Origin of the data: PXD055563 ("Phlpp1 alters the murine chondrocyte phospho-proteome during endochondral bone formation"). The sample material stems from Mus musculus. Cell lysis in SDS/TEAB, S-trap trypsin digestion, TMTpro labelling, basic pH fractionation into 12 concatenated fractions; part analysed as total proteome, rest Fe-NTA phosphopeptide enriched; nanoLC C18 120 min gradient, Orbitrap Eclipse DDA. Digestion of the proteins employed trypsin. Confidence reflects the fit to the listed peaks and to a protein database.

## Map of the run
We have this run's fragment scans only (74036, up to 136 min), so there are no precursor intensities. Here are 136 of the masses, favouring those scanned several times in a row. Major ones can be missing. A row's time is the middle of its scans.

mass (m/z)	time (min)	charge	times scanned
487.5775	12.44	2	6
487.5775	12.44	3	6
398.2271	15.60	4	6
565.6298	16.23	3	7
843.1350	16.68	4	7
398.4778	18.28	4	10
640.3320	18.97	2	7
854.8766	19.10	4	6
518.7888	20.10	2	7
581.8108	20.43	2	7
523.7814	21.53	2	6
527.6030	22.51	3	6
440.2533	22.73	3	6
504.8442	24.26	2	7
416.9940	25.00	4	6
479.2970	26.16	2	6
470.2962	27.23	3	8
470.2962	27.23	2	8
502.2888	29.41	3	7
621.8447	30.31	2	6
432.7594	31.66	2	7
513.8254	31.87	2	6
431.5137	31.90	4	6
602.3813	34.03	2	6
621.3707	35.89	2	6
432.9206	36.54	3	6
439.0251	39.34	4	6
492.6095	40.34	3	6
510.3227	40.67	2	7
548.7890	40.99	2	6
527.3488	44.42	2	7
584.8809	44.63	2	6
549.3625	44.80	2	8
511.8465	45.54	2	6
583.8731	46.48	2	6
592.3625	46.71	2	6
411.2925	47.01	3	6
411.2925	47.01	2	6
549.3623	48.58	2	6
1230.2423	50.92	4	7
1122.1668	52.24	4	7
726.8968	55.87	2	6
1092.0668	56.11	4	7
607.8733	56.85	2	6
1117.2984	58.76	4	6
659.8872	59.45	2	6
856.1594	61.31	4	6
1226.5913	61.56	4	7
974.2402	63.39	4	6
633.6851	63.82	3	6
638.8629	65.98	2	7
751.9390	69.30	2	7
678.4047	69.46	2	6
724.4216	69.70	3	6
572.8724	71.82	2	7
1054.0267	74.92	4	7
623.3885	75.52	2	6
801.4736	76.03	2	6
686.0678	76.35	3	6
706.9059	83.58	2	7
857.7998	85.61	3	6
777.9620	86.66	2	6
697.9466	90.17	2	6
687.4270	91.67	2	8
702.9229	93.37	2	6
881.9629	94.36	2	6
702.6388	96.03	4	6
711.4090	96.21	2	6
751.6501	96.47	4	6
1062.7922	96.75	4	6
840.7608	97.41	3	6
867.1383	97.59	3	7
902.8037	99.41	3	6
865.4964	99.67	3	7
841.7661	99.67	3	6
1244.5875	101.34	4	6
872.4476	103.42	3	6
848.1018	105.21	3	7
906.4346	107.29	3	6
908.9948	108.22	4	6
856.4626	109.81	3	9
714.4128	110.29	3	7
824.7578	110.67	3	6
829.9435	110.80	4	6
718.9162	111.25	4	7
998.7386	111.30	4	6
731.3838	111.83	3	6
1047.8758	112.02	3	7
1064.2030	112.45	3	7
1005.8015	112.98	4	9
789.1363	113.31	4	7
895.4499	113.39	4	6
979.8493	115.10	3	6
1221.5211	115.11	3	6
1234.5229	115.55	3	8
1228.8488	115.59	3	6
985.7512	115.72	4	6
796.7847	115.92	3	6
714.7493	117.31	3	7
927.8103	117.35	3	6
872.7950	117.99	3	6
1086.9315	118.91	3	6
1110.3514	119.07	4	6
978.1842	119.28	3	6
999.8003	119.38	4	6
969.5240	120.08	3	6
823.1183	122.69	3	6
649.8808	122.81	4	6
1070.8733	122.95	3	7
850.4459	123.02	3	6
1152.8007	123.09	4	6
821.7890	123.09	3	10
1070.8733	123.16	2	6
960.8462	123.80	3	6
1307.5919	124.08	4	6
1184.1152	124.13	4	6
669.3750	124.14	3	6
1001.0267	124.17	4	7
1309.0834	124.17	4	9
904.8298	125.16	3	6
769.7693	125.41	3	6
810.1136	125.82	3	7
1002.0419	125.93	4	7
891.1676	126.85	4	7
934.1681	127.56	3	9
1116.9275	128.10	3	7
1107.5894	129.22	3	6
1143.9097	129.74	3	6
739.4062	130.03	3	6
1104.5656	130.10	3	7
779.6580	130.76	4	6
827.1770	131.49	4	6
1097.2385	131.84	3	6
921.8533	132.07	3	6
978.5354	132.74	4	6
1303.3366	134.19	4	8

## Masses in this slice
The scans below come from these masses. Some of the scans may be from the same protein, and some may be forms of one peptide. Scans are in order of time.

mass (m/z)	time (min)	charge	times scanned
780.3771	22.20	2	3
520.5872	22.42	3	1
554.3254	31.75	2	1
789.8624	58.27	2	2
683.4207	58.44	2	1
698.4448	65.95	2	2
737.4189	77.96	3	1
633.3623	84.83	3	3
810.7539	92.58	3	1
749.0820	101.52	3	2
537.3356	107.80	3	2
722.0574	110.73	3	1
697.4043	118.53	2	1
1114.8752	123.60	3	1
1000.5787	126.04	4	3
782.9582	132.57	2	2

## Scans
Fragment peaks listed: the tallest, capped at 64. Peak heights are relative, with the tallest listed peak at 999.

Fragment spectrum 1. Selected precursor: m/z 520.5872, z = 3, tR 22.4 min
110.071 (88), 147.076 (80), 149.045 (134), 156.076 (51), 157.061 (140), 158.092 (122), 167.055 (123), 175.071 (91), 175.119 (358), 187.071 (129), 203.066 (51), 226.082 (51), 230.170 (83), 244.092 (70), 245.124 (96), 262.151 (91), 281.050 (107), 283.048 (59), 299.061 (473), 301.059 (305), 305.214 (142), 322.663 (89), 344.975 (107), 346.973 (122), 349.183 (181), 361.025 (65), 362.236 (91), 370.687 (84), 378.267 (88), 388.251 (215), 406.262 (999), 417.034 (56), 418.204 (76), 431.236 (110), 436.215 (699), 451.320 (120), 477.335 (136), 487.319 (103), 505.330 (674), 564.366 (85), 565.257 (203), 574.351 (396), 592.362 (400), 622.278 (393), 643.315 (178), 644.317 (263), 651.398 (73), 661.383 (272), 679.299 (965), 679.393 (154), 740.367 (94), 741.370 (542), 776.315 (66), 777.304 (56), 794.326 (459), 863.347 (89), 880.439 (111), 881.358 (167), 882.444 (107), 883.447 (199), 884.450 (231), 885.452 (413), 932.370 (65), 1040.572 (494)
Ranked matches: {"[TMTpro]-TVSSSN[Deamidated]GGESSSR": "99%"}
Fragment annotation: 175.119 = y(1), 262.151 = y(2), 349.183 = y(3), 436.215 = y(4), 565.257 = y(5), 622.278 = y(6), 679.299 = y(7), 794.326 = y(8), 881.358 = y(9), 406.262 = b(1), 505.330 = b(2), 592.362 = b(3), 679.393 = b(4), 158.092 = y(1)-17, 245.124 = y(2)-17, 418.204 = y(4)-18, 776.315 = y(8)-18, 777.304 = y(8)-17, 863.347 = y(9)-18, 487.319 = b(2)-18, 574.351 = b(3)-18, 661.383 = b(4)-18, 378.267 = a(1), 477.335 = a(2), 564.366 = a(3), 651.398 = a(4), 147.076 = int(SS-28), 157.061 = int(SS-18), 175.071 = int(SS), 187.071 = int(GE), 203.066 = int(SN[Deamidated]), 226.082 = int(GGE-18), 244.092 = int(GGE), 305.214 = whole tag

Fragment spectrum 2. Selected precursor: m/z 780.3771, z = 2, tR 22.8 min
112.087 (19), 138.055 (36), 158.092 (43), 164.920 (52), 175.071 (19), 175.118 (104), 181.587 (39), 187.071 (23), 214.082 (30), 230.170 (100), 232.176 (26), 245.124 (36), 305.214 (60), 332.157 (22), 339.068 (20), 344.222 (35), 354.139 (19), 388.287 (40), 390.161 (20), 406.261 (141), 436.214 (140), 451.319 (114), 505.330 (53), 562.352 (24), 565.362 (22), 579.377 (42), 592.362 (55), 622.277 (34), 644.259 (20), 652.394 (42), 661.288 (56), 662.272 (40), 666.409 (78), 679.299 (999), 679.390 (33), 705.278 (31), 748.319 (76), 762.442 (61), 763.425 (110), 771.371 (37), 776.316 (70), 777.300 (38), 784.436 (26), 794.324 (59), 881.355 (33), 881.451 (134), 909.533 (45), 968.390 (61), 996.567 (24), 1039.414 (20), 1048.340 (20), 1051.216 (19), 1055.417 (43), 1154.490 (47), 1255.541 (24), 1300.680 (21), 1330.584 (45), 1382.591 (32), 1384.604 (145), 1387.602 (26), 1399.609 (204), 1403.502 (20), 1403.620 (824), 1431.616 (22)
The same neutral mass as scan 1, in a different charge state and at about the same time. Shared peaks include scan 1's b(3), b(4), y(1), y(4), y(6), y(7), y(8) and y(9).
Ranked matches: {"[TMTpro]-TVSSSN[Deamidated]GGESSSR": "99%"}
Fragment annotation: 175.118 = y(1), 436.214 = y(4), 622.277 = y(6), 679.299 = y(7), 794.324 = y(8), 881.355 = y(9), 968.390 = y(10), 1055.417 = y(11), 1154.490 = y(12), 406.261 = b(1), 505.330 = b(2), 592.362 = b(3), 679.390 = b(4), 881.451 = b(6), 158.092 = y(1)-17, 245.124 = y(2)-17, 332.157 = y(3)-17, 661.288 = y(7)-18, 662.272 = y(7)-17, 776.316 = y(8)-18, 777.300 = y(8)-17, 771.371 = precursor-18(2+), 175.071 = int(SS), 187.071 = int(GE), 112.087 = Imm-R-17, 305.214 = whole tag

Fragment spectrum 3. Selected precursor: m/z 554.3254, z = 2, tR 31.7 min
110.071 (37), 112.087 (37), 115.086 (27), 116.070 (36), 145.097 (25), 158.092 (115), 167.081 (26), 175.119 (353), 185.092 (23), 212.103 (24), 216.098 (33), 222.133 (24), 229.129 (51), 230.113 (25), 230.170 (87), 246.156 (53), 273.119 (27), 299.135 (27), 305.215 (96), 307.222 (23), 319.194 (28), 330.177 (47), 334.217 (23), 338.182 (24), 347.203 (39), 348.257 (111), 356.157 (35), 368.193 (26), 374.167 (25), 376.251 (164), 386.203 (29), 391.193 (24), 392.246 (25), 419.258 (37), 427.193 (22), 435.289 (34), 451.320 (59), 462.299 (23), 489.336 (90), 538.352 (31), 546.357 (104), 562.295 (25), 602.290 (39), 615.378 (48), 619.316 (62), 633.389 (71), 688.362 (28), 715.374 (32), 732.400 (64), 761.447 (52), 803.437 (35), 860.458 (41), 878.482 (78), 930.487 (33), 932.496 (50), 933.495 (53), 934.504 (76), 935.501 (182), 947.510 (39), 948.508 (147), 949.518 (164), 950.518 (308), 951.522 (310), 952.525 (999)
Ranked matches: {"[TMTpro]-AIGSQTAR": "99%"}
Fragment annotation: 175.119 = y(1), 246.156 = y(2), 347.203 = y(3), 562.295 = y(5), 619.316 = y(6), 732.400 = y(7), 376.251 = b(1), 489.336 = b(2), 546.357 = b(3), 633.389 = b(4), 761.447 = b(5), 158.092 = y(1)-17, 229.129 = y(2)-17, 330.177 = y(3)-17, 602.290 = y(6)-17, 715.374 = y(7)-17, 615.378 = b(4)-18, 348.257 = a(1), 273.119 = int(GSQ), 374.167 = int(GSQT), 386.203 = int(IGSQ), 112.087 = Imm-R-17, 305.215 = whole tag

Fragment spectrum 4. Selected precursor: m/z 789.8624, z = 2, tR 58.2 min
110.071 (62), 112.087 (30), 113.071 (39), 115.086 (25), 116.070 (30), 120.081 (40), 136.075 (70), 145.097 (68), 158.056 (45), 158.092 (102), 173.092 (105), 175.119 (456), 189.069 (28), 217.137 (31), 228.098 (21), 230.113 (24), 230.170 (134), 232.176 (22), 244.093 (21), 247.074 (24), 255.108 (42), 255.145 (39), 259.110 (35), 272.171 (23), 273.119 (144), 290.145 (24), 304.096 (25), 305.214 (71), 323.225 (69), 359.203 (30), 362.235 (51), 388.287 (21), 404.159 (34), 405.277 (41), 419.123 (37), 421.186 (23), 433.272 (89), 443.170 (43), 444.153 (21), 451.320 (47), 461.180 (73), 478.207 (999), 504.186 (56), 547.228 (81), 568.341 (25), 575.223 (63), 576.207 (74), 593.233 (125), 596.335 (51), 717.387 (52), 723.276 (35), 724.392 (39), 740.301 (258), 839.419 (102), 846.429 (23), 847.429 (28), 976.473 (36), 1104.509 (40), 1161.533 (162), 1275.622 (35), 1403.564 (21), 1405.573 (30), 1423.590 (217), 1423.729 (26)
Ranked matches: {"[TMTpro]-GAYQDFN[Deamidated]GMDR": "99%"}
Fragment annotation: 175.119 = y(1), 290.145 = y(2), 421.186 = y(3), 478.207 = y(4), 593.233 = y(5), 740.301 = y(6), 362.235 = b(1), 433.272 = b(2), 596.335 = b(3), 724.392 = b(4), 839.419 = b(5), 158.092 = y(1)-17, 273.119 = y(2)-17, 404.159 = y(3)-17, 461.180 = y(4)-17, 575.223 = y(5)-18, 576.207 = y(5)-17, 723.276 = y(6)-17, 405.277 = a(2), 568.341 = a(3), 189.069 = int(GM), 244.093 = int(QD), 247.074 = int(MD), 304.096 = int(N[Deamidated]GM), 419.123 = int(N[Deamidated]GMD), 112.087 = Imm-R-17, 120.081 = Imm-F, 136.075 = Imm-Y, 305.214 = whole tag

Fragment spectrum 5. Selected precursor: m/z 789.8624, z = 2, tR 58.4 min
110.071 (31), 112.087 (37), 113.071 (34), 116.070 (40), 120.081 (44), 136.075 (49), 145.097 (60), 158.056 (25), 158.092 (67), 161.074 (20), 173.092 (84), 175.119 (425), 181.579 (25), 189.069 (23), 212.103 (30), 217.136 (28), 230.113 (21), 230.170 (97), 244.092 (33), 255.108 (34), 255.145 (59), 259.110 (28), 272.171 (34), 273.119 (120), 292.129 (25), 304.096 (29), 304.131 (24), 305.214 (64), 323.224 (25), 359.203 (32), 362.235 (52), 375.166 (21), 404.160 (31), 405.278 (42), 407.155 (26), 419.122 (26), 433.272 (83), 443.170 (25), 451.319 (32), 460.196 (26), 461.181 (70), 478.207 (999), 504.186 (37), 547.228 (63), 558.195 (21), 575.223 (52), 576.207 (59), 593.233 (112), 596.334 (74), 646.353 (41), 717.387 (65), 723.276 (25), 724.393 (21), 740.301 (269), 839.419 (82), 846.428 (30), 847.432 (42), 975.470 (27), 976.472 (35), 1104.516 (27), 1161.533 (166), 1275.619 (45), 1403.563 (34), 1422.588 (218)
Same precursor as scan 4 and at about the same time. Recurring here: that scan's b(2), b(3), b(4), b(5), y(1), y(4), y(5) and y(6).
Ranked matches: {"[TMTpro]-GAYQDFN[Deamidated]GMDR": "99%"}
Fragment annotation: 175.119 = y(1), 478.207 = y(4), 593.233 = y(5), 740.301 = y(6), 362.235 = b(1), 433.272 = b(2), 596.334 = b(3), 724.393 = b(4), 839.419 = b(5), 158.092 = y(1)-17, 273.119 = y(2)-17, 404.160 = y(3)-17, 460.196 = y(4)-18, 461.181 = y(4)-17, 575.223 = y(5)-18, 576.207 = y(5)-17, 723.276 = y(6)-17, 405.278 = a(2), 161.074 = int(GM-28), 189.069 = int(GM), 244.092 = int(QD), 292.129 = int(YQ), 304.096 = int(N[Deamidated]GM), 407.155 = int(YQD), 419.122 = int(N[Deamidated]GMD), 112.087 = Imm-R-17, 120.081 = Imm-F, 136.075 = Imm-Y, 305.214 = whole tag

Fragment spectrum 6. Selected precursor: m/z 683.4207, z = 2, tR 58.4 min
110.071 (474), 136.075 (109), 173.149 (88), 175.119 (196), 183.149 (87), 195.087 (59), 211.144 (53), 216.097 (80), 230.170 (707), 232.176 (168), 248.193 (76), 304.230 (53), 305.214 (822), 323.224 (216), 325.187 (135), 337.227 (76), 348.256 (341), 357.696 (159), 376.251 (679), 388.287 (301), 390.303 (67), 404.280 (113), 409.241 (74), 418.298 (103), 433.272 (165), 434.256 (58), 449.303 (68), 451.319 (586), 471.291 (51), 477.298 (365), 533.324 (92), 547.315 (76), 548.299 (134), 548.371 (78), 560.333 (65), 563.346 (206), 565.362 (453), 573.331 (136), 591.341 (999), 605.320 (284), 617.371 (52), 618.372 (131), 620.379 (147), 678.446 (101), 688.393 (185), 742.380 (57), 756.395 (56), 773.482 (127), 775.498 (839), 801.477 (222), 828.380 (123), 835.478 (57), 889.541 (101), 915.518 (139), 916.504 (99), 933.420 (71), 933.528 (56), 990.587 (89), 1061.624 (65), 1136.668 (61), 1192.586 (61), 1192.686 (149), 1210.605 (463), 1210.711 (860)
Ranked matches: {"[TMTpro]-ATNPLNK[TMTpro]": "99%"}
Fragment annotation: 451.319 = y(1), 565.362 = y(2), 678.446 = y(3), 775.498 = y(4), 889.541 = y(5), 990.587 = y(6), 376.251 = b(1), 477.298 = b(2), 591.341 = b(3), 688.393 = b(4), 801.477 = b(5), 915.518 = b(6), 573.331 = b(3)-18, 348.256 = a(1), 449.303 = a(2), 563.346 = a(3), 773.482 = a(5), 183.149 = int(PL-28), 211.144 = int(PL), 216.097 = int(TN), 325.187 = int(NPL), 305.214 = whole tag

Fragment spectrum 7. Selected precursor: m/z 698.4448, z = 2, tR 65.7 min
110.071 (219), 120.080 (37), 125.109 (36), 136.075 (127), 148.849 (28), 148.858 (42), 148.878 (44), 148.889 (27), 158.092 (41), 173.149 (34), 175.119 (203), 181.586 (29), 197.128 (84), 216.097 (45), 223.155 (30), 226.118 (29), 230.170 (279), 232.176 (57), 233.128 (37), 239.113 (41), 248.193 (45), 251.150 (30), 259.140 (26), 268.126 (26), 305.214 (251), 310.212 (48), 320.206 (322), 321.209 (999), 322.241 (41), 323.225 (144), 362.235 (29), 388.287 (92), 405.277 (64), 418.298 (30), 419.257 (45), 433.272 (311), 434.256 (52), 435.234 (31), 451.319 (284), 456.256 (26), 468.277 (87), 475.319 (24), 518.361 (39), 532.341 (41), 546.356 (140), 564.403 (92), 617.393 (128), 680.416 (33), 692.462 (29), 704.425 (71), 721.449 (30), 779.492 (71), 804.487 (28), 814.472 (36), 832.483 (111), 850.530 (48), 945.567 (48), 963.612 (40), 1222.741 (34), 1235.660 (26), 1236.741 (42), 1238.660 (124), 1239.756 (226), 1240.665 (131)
Ranked matches: {"[TMTpro]-QLASQLK[TMTpro]": "99%"}
Fragment annotation: 451.319 = y(1), 564.403 = y(2), 692.462 = y(3), 779.492 = y(4), 850.530 = y(5), 963.612 = y(6), 433.272 = b(1), 546.356 = b(2), 617.393 = b(3), 704.425 = b(4), 832.483 = b(5), 945.567 = b(6), 814.472 = b(5)-18, 405.277 = a(1), 518.361 = a(2), 804.487 = a(5), 305.214 = whole tag

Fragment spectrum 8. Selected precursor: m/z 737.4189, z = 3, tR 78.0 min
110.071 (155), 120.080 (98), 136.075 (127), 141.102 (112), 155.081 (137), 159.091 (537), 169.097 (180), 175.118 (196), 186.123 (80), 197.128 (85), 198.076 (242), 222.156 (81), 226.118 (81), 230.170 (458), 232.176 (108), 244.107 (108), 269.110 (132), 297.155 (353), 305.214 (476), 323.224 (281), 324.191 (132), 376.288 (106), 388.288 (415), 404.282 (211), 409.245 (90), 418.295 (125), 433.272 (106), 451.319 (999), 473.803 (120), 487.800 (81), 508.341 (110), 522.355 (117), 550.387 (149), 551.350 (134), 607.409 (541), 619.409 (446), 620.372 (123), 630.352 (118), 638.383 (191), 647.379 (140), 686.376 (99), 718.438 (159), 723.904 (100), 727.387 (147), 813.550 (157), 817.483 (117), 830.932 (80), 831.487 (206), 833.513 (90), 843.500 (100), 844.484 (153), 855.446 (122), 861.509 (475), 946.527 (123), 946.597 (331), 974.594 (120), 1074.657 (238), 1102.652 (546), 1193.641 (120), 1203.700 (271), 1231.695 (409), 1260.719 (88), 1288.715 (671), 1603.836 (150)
Ranked matches: {"[TMTpro]-RGEITIQEGWEGVK[TMTpro]": "99%"}
Fragment annotation: 451.319 = y(1), 550.387 = y(2), 607.409 = y(3), 647.379 = b(3), 324.191 = b(3)(2+), 861.509 = b(5), 974.594 = b(6), 487.800 = b(6)(2+), 1102.652 = b(7), 1231.695 = b(8), 1288.715 = b(9), 1603.836 = b(11), 830.932 = b(12)(2+), 718.438 = y(4)-18, 630.352 = b(3)-17, 843.500 = b(5)-18, 844.484 = b(5)-17, 833.513 = a(5), 946.597 = a(6), 1074.657 = a(7), 1203.700 = a(8), 1260.719 = a(9), 244.107 = int(GW), 159.091 = Imm-W, 305.214 = whole tag

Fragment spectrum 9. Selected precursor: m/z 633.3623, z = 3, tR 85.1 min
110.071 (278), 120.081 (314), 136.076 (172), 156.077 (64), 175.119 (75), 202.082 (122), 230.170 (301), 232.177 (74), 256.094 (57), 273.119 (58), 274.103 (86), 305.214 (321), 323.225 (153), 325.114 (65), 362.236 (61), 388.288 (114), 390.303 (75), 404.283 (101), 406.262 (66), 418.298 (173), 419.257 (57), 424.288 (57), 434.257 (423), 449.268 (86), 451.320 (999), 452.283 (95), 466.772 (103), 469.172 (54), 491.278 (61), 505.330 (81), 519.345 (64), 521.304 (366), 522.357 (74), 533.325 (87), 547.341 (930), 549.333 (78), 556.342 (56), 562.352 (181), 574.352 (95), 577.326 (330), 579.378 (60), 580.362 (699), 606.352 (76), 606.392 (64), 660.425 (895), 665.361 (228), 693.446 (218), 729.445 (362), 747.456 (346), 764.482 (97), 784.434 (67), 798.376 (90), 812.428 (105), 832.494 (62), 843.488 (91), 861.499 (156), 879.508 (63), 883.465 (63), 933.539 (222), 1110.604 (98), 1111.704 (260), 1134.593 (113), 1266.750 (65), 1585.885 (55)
Ranked matches: {"[TMTpro]-ELISNASDALEK[TMTpro]": "99%"}
Fragment annotation: 451.320 = y(1), 580.362 = y(2), 693.446 = y(3), 764.482 = y(4), 879.508 = y(5), 434.257 = b(1), 547.341 = b(2), 660.425 = b(3), 747.456 = b(4), 861.499 = b(5), 1134.593 = b(8), 562.352 = y(2)-18, 729.445 = b(4)-18, 843.488 = b(5)-18, 406.262 = a(1), 519.345 = a(2), 202.082 = int(SN), 256.094 = int(ASD-18), 273.119 = int(SNA), 274.103 = int(ASD), 305.214 = whole tag

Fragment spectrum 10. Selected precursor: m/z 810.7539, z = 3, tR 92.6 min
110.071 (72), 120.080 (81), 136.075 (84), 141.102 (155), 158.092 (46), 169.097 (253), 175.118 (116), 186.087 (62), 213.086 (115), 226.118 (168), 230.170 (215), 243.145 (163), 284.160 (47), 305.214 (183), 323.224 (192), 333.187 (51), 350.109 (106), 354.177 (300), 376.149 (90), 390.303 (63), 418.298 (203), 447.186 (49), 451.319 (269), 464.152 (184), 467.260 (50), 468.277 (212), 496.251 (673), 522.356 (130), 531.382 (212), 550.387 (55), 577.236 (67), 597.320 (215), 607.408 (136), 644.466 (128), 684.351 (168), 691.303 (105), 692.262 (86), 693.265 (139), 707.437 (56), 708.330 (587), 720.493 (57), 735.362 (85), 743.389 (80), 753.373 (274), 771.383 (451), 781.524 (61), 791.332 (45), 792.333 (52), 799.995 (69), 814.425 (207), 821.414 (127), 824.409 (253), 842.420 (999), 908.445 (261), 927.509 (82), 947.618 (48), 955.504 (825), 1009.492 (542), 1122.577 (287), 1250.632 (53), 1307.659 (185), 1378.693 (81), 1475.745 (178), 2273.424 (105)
Ranked matches: {"[TMTpro]-YESSALPAGQLTSLPDYASR": "99%"}
Fragment annotation: 175.118 = y(1), 333.187 = y(3), 496.251 = y(4), 708.330 = y(6), 821.414 = y(7), 908.445 = y(8), 1009.492 = y(9), 1122.577 = y(10), 1250.632 = y(11), 1307.659 = y(12), 1378.693 = y(13), 1475.745 = y(14), 468.277 = b(1), 597.320 = b(2), 684.351 = b(3), 771.383 = b(4), 842.420 = b(5), 955.504 = b(6), 158.092 = y(1)-17, 691.303 = y(6)-17, 753.373 = b(4)-18, 824.409 = b(5)-18, 743.389 = a(4), 814.425 = a(5), 927.509 = a(6), 141.102 = int(PA-28), 169.097 = int(PA), 186.087 = int(GQ), 213.086 = int(PD), 226.118 = int(PAG), 354.177 = int(PAGQ), 376.149 = int(PDY), 447.186 = int(PDYA), 467.260 = int(PAGQL), 136.075 = Imm-Y, 305.214 = whole tag

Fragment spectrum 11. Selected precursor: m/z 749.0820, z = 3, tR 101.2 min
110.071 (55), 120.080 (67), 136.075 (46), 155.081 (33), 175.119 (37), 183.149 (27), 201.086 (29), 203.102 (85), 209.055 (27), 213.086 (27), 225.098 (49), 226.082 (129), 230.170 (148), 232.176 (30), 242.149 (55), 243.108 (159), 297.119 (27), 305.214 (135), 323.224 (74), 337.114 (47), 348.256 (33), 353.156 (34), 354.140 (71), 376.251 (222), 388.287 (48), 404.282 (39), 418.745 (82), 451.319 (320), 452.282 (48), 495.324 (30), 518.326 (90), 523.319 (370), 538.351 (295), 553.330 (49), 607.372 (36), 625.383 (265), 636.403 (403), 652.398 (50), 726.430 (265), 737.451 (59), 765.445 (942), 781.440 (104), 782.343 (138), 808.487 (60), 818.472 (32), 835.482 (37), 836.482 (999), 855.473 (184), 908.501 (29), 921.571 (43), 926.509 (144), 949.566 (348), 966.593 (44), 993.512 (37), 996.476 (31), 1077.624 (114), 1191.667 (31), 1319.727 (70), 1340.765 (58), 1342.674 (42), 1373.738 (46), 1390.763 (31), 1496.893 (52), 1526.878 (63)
Ranked matches: {"[TMTpro]-AFLEALQNQAETSSK[TMTpro]": "99%"}
Fragment annotation: 451.319 = y(1), 538.351 = y(2), 625.383 = y(3), 726.430 = y(4), 855.473 = y(5), 926.509 = y(6), 376.251 = b(1), 523.319 = b(2), 636.403 = b(3), 765.445 = b(4), 836.482 = b(5), 949.566 = b(6), 1077.624 = b(7), 1191.667 = b(8), 1319.727 = b(9), 1390.763 = b(10), 607.372 = y(3)-18, 908.501 = y(6)-18, 818.472 = b(5)-18, 1373.738 = b(10)-17, 348.256 = a(1), 495.324 = a(2), 737.451 = a(4), 808.487 = a(5), 921.571 = a(6), 201.086 = int(EA), 242.149 = int(LQ), 243.108 = int(QN), 120.080 = Imm-F, 305.214 = whole tag

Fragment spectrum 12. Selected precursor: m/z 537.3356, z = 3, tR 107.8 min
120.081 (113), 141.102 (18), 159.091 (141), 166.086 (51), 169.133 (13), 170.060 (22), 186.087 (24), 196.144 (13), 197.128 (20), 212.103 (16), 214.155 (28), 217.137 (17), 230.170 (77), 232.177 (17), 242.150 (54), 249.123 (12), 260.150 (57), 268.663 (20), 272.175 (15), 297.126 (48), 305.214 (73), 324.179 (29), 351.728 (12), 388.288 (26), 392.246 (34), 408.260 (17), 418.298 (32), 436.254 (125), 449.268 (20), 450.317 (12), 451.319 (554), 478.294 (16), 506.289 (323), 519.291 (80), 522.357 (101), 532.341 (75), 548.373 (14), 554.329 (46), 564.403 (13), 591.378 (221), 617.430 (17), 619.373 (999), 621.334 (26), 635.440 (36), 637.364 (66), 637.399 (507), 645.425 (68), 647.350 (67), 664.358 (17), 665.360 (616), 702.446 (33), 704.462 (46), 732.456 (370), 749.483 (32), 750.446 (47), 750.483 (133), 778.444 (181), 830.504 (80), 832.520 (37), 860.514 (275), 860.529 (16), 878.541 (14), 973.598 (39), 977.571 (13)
Ranked matches: {"[TMTpro]-SGGLLQLWK[TMTpro]": "99%"}
Fragment annotation: 451.319 = y(1), 637.399 = y(2), 750.483 = y(3), 878.541 = y(4), 392.246 = b(1), 449.268 = b(2), 506.289 = b(3), 619.373 = b(4), 732.456 = b(5), 860.514 = b(6), 973.598 = b(7), 860.529 = y(4)-18, 478.294 = a(3), 591.378 = a(4), 704.462 = a(5), 832.520 = a(6), 214.155 = int(LQ-28), 242.150 = int(LQ), 159.091 = Imm-W, 305.214 = whole tag

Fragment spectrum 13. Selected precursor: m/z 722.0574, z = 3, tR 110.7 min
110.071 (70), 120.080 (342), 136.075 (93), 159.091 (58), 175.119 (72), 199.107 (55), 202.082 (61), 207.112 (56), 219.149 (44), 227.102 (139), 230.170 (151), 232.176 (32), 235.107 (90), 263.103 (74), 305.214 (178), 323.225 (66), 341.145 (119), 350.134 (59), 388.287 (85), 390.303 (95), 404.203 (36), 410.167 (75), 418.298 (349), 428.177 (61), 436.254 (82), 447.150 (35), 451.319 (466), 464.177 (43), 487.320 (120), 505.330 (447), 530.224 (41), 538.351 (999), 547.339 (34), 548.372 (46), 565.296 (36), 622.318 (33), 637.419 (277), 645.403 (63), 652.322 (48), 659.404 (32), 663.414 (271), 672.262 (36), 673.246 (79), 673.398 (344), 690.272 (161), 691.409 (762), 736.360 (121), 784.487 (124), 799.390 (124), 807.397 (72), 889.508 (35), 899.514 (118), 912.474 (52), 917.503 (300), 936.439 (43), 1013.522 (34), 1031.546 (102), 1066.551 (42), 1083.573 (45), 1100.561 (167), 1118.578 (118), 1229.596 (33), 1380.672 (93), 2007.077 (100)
Ranked matches: {"[TMTpro]-ISWPENSFDFVSK[TMTpro]": "99%"}
Fragment annotation: 451.319 = y(1), 538.351 = y(2), 637.419 = y(3), 784.487 = y(4), 899.514 = y(5), 418.298 = b(1), 505.330 = b(2), 691.409 = b(3), 917.503 = b(5), 1031.546 = b(6), 1118.578 = b(7), 1380.672 = b(9), 487.320 = b(2)-18, 673.398 = b(3)-18, 1100.561 = b(7)-18, 390.303 = a(1), 663.414 = a(3), 889.508 = a(5), 199.107 = int(PE-28), 202.082 = int(NS), 207.112 = int(SF-28), 227.102 = int(PE), 235.107 = int(SF), 263.103 = int(FD), 341.145 = int(PEN), 350.134 = int(SFD), 428.177 = int(PENS), 464.177 = int(NSFD), 690.272 = int(PENSFD), 120.080 = Imm-F, 159.091 = Imm-W, 305.214 = whole tag

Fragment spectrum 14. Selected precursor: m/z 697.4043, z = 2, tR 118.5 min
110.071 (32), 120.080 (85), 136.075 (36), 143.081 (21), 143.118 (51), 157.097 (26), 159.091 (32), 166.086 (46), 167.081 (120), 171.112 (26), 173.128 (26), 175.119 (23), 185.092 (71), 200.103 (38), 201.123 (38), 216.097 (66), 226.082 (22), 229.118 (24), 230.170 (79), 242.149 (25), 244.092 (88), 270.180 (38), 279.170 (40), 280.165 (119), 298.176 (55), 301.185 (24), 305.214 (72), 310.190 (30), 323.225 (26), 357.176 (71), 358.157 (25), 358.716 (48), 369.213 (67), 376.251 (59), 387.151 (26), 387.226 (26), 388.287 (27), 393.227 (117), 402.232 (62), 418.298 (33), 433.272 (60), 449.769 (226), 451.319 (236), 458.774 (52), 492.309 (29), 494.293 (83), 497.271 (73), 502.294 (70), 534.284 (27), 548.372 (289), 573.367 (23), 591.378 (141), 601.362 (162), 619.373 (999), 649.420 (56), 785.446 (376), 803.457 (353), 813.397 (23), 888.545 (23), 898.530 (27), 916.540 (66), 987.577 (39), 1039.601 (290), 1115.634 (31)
Ranked matches: {"[TMTpro]-AGSVPSLAAGLF": "99%"}
Fragment annotation: 166.086 = y(1), 279.170 = y(2), 376.251 = b(1), 433.272 = b(2), 619.373 = b(4), 803.457 = b(6), 916.540 = b(7), 987.577 = b(8), 1115.634 = b(10), 502.294 = b(3)-18, 601.362 = b(4)-18, 785.446 = b(6)-18, 898.530 = b(7)-18, 492.309 = a(3), 591.378 = a(4), 888.545 = a(7), 143.081 = int(AA), 143.118 = int(GL-28), 157.097 = int(PS-28), 167.081 = int(PS-18), 171.112 = int(GL), 173.128 = int(SL-28), 185.092 = int(PS), 200.103 = int(AAG), 201.123 = int(SL), 242.149 = int(AGL), 280.165 = int(PSL-18), 298.176 = int(PSL), 369.213 = int(PSLA), 497.271 = int(PSLAAG), 120.080 = Imm-F, 305.214 = whole tag

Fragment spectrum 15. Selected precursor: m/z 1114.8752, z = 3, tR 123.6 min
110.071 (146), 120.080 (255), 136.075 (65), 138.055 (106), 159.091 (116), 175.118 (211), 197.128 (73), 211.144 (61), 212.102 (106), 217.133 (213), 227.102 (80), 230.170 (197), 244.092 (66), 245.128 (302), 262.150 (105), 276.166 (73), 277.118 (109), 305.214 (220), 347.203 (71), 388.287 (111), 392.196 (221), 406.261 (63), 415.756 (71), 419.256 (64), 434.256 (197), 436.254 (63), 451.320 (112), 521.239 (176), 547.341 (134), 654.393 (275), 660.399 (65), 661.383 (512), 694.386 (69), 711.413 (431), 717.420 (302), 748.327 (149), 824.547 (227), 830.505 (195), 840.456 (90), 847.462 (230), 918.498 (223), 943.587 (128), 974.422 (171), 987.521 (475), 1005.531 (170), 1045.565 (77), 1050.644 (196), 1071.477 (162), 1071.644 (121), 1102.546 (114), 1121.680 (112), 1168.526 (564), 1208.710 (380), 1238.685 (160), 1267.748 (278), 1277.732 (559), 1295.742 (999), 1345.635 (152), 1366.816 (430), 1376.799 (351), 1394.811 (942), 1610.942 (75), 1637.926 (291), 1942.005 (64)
Ranked matches: {"[TMTpro]-ELNWASINSFC[Carbamidomethyl]EQLNEDFEGPPLATR with an M+1 precursor": "98%"}
Fragment annotation: 175.118 = y(1), 276.166 = y(2), 347.203 = y(3), 654.393 = y(6), 711.413 = y(7), 840.456 = y(8), 987.521 = y(9), 1102.546 = y(10), 1345.635 = y(12), 434.256 = b(1), 547.341 = b(2), 661.383 = b(3), 847.462 = b(4), 918.498 = b(5), 1005.531 = b(6), 694.386 = y(7)-17, 406.261 = a(1), 120.080 = Imm-F, 159.091 = Imm-W, 305.214 = whole tag

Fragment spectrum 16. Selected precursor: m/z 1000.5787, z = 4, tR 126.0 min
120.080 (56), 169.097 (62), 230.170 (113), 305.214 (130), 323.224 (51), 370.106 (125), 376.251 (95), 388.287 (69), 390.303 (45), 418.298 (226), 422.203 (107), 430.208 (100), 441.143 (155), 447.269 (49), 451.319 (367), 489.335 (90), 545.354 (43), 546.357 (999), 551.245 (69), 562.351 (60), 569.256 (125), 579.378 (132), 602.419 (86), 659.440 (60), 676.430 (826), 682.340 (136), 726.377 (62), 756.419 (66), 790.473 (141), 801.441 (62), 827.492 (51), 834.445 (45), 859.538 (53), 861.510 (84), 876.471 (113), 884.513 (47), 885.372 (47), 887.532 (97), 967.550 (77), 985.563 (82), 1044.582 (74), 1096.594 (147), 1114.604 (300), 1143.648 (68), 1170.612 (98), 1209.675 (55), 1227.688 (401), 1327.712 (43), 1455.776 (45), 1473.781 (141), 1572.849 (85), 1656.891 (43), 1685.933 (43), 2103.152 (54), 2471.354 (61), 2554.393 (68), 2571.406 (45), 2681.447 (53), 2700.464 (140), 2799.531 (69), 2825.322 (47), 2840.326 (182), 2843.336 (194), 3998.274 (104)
Ranked matches: {"[TMTpro]-LQPPSGTELPAFNPIVHPSAITQVLLLANPQK[TMTpro]": "99%"}
Fragment annotation: 451.319 = y(1), 579.378 = y(2), 676.430 = y(3), 790.473 = y(4), 861.510 = y(5), 418.298 = b(1), 546.357 = b(2), 827.492 = b(5), 884.513 = b(6), 985.563 = b(7), 1114.604 = b(8), 1227.688 = b(9), 1656.891 = b(13), 2103.152 = b(17), 2471.354 = b(21), 2700.464 = b(23), 2799.531 = b(24), 562.351 = y(2)-17, 967.550 = b(7)-18, 1096.594 = b(8)-18, 1209.675 = b(9)-18, 2554.393 = b(22)-18, 390.303 = a(1), 169.097 = int(PA), 430.208 = int(PAFN), 447.269 = int(PIVH), 569.256 = int(PPSGTE), 120.080 = Imm-F, 305.214 = whole tag

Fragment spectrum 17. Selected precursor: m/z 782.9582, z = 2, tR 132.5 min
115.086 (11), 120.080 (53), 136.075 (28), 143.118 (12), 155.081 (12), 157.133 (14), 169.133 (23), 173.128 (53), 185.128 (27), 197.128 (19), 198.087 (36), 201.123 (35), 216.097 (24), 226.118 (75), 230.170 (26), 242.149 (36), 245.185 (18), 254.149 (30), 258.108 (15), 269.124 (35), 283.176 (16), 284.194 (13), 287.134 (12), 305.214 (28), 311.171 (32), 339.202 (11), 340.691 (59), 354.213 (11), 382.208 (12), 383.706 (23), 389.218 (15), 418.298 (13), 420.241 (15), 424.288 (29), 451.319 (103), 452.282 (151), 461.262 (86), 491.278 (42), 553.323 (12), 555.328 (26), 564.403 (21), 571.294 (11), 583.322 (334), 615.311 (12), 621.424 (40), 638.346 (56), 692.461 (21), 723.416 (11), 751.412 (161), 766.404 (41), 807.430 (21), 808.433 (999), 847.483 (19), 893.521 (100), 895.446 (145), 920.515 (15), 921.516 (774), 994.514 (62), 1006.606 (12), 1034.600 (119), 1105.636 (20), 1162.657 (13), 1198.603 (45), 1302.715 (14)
Ranked matches: {"[TMTpro]-FMPAGLIAGASLL": "99%"}
Fragment annotation: 245.185 = y(2), 452.282 = b(1), 583.322 = b(2), 751.412 = b(4), 808.433 = b(5), 921.516 = b(6), 1034.600 = b(7), 1105.636 = b(8), 1162.657 = b(9), 1302.715 = b(11)-18, 424.288 = a(1), 555.328 = a(2), 723.416 = a(4), 893.521 = a(6), 1006.606 = a(7), 157.133 = int(IA-28), 173.128 = int(SL-28), 185.128 = int(IA), 198.087 = int(GAS-18), 201.123 = int(SL), 216.097 = int(GAS), 226.118 = int(PAG), 242.149 = int(AGL), 284.194 = int(GLI), 287.134 = int(AGAS), 339.202 = int(PAGL), 120.080 = Imm-F, 305.214 = whole tag

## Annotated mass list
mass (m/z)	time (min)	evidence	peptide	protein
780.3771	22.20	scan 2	[TMTpro]-TVSSSN[Deamidated]GGESSSR	Pcnp
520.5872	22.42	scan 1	[TMTpro]-TVSSSN[Deamidated]GGESSSR	Pcnp
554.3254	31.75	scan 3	[TMTpro]-AIGSQTAR	Pcnp
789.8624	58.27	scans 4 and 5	[TMTpro]-GAYQDFN[Deamidated]GMDR	Znf326
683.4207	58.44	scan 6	[TMTpro]-ATNPLNK[TMTpro]	Gga1
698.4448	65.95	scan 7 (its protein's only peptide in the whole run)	[TMTpro]-QLASQLK[TMTpro]	Kank1 (rests on one peptide)
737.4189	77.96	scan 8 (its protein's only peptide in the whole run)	[TMTpro]-RGEITIQEGWEGVK[TMTpro]	Rab39b (rests on one peptide)
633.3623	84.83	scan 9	[TMTpro]-ELISNASDALEK[TMTpro]	Trap1
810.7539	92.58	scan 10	[TMTpro]-YESSALPAGQLTSLPDYASR	Trap1
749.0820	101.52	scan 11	[TMTpro]-AFLEALQNQAETSSK[TMTpro]	Trap1
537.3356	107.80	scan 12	[TMTpro]-SGGLLQLWK[TMTpro]	Phlda3
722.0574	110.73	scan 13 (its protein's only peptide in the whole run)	[TMTpro]-ISWPENSFDFVSK[TMTpro]	Serhl (rests on one peptide)
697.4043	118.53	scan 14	[TMTpro]-AGSVPSLAAGLF	Tmem14c
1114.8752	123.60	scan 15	[TMTpro]-ELNWASINSFC[Carbamidomethyl]EQLNEDFEGPPLATR with an M+1 precursor	Gga1
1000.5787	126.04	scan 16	[TMTpro]-LQPPSGTELPAFNPIVHPSAITQVLLLANPQK[TMTpro]	Gga1
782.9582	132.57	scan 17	[TMTpro]-FMPAGLIAGASLL	Tmem14c

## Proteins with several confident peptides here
- Scans 1, 2 and 3: 2 peptides of PEST proteolytic signal-containing nuclear protein (Pcnp, Q6P8I4). These scans cover residues 35-47 and 74-81 of its 178 residues.
- Scans 6, 15 and 16: 3 peptides of ADP-ribosylation factor-binding protein GGA1 (Gga1, Q8R0H9). These scans cover residues 17-49 and 568-599 of its 635 residues.
- Scans 9, 10 and 11: 3 peptides of Heat shock protein 75 kDa, mitochondrial (Trap1, Q9CQN1). These scans cover residues 117-128, 184-198 and 472-491 of its 706 residues.
- Scans 14 and 17: 2 peptides of Transmembrane protein 14C (Tmem14c, Q9CQN6). These scans cover residues 33-44 and 87-99 of its 114 residues.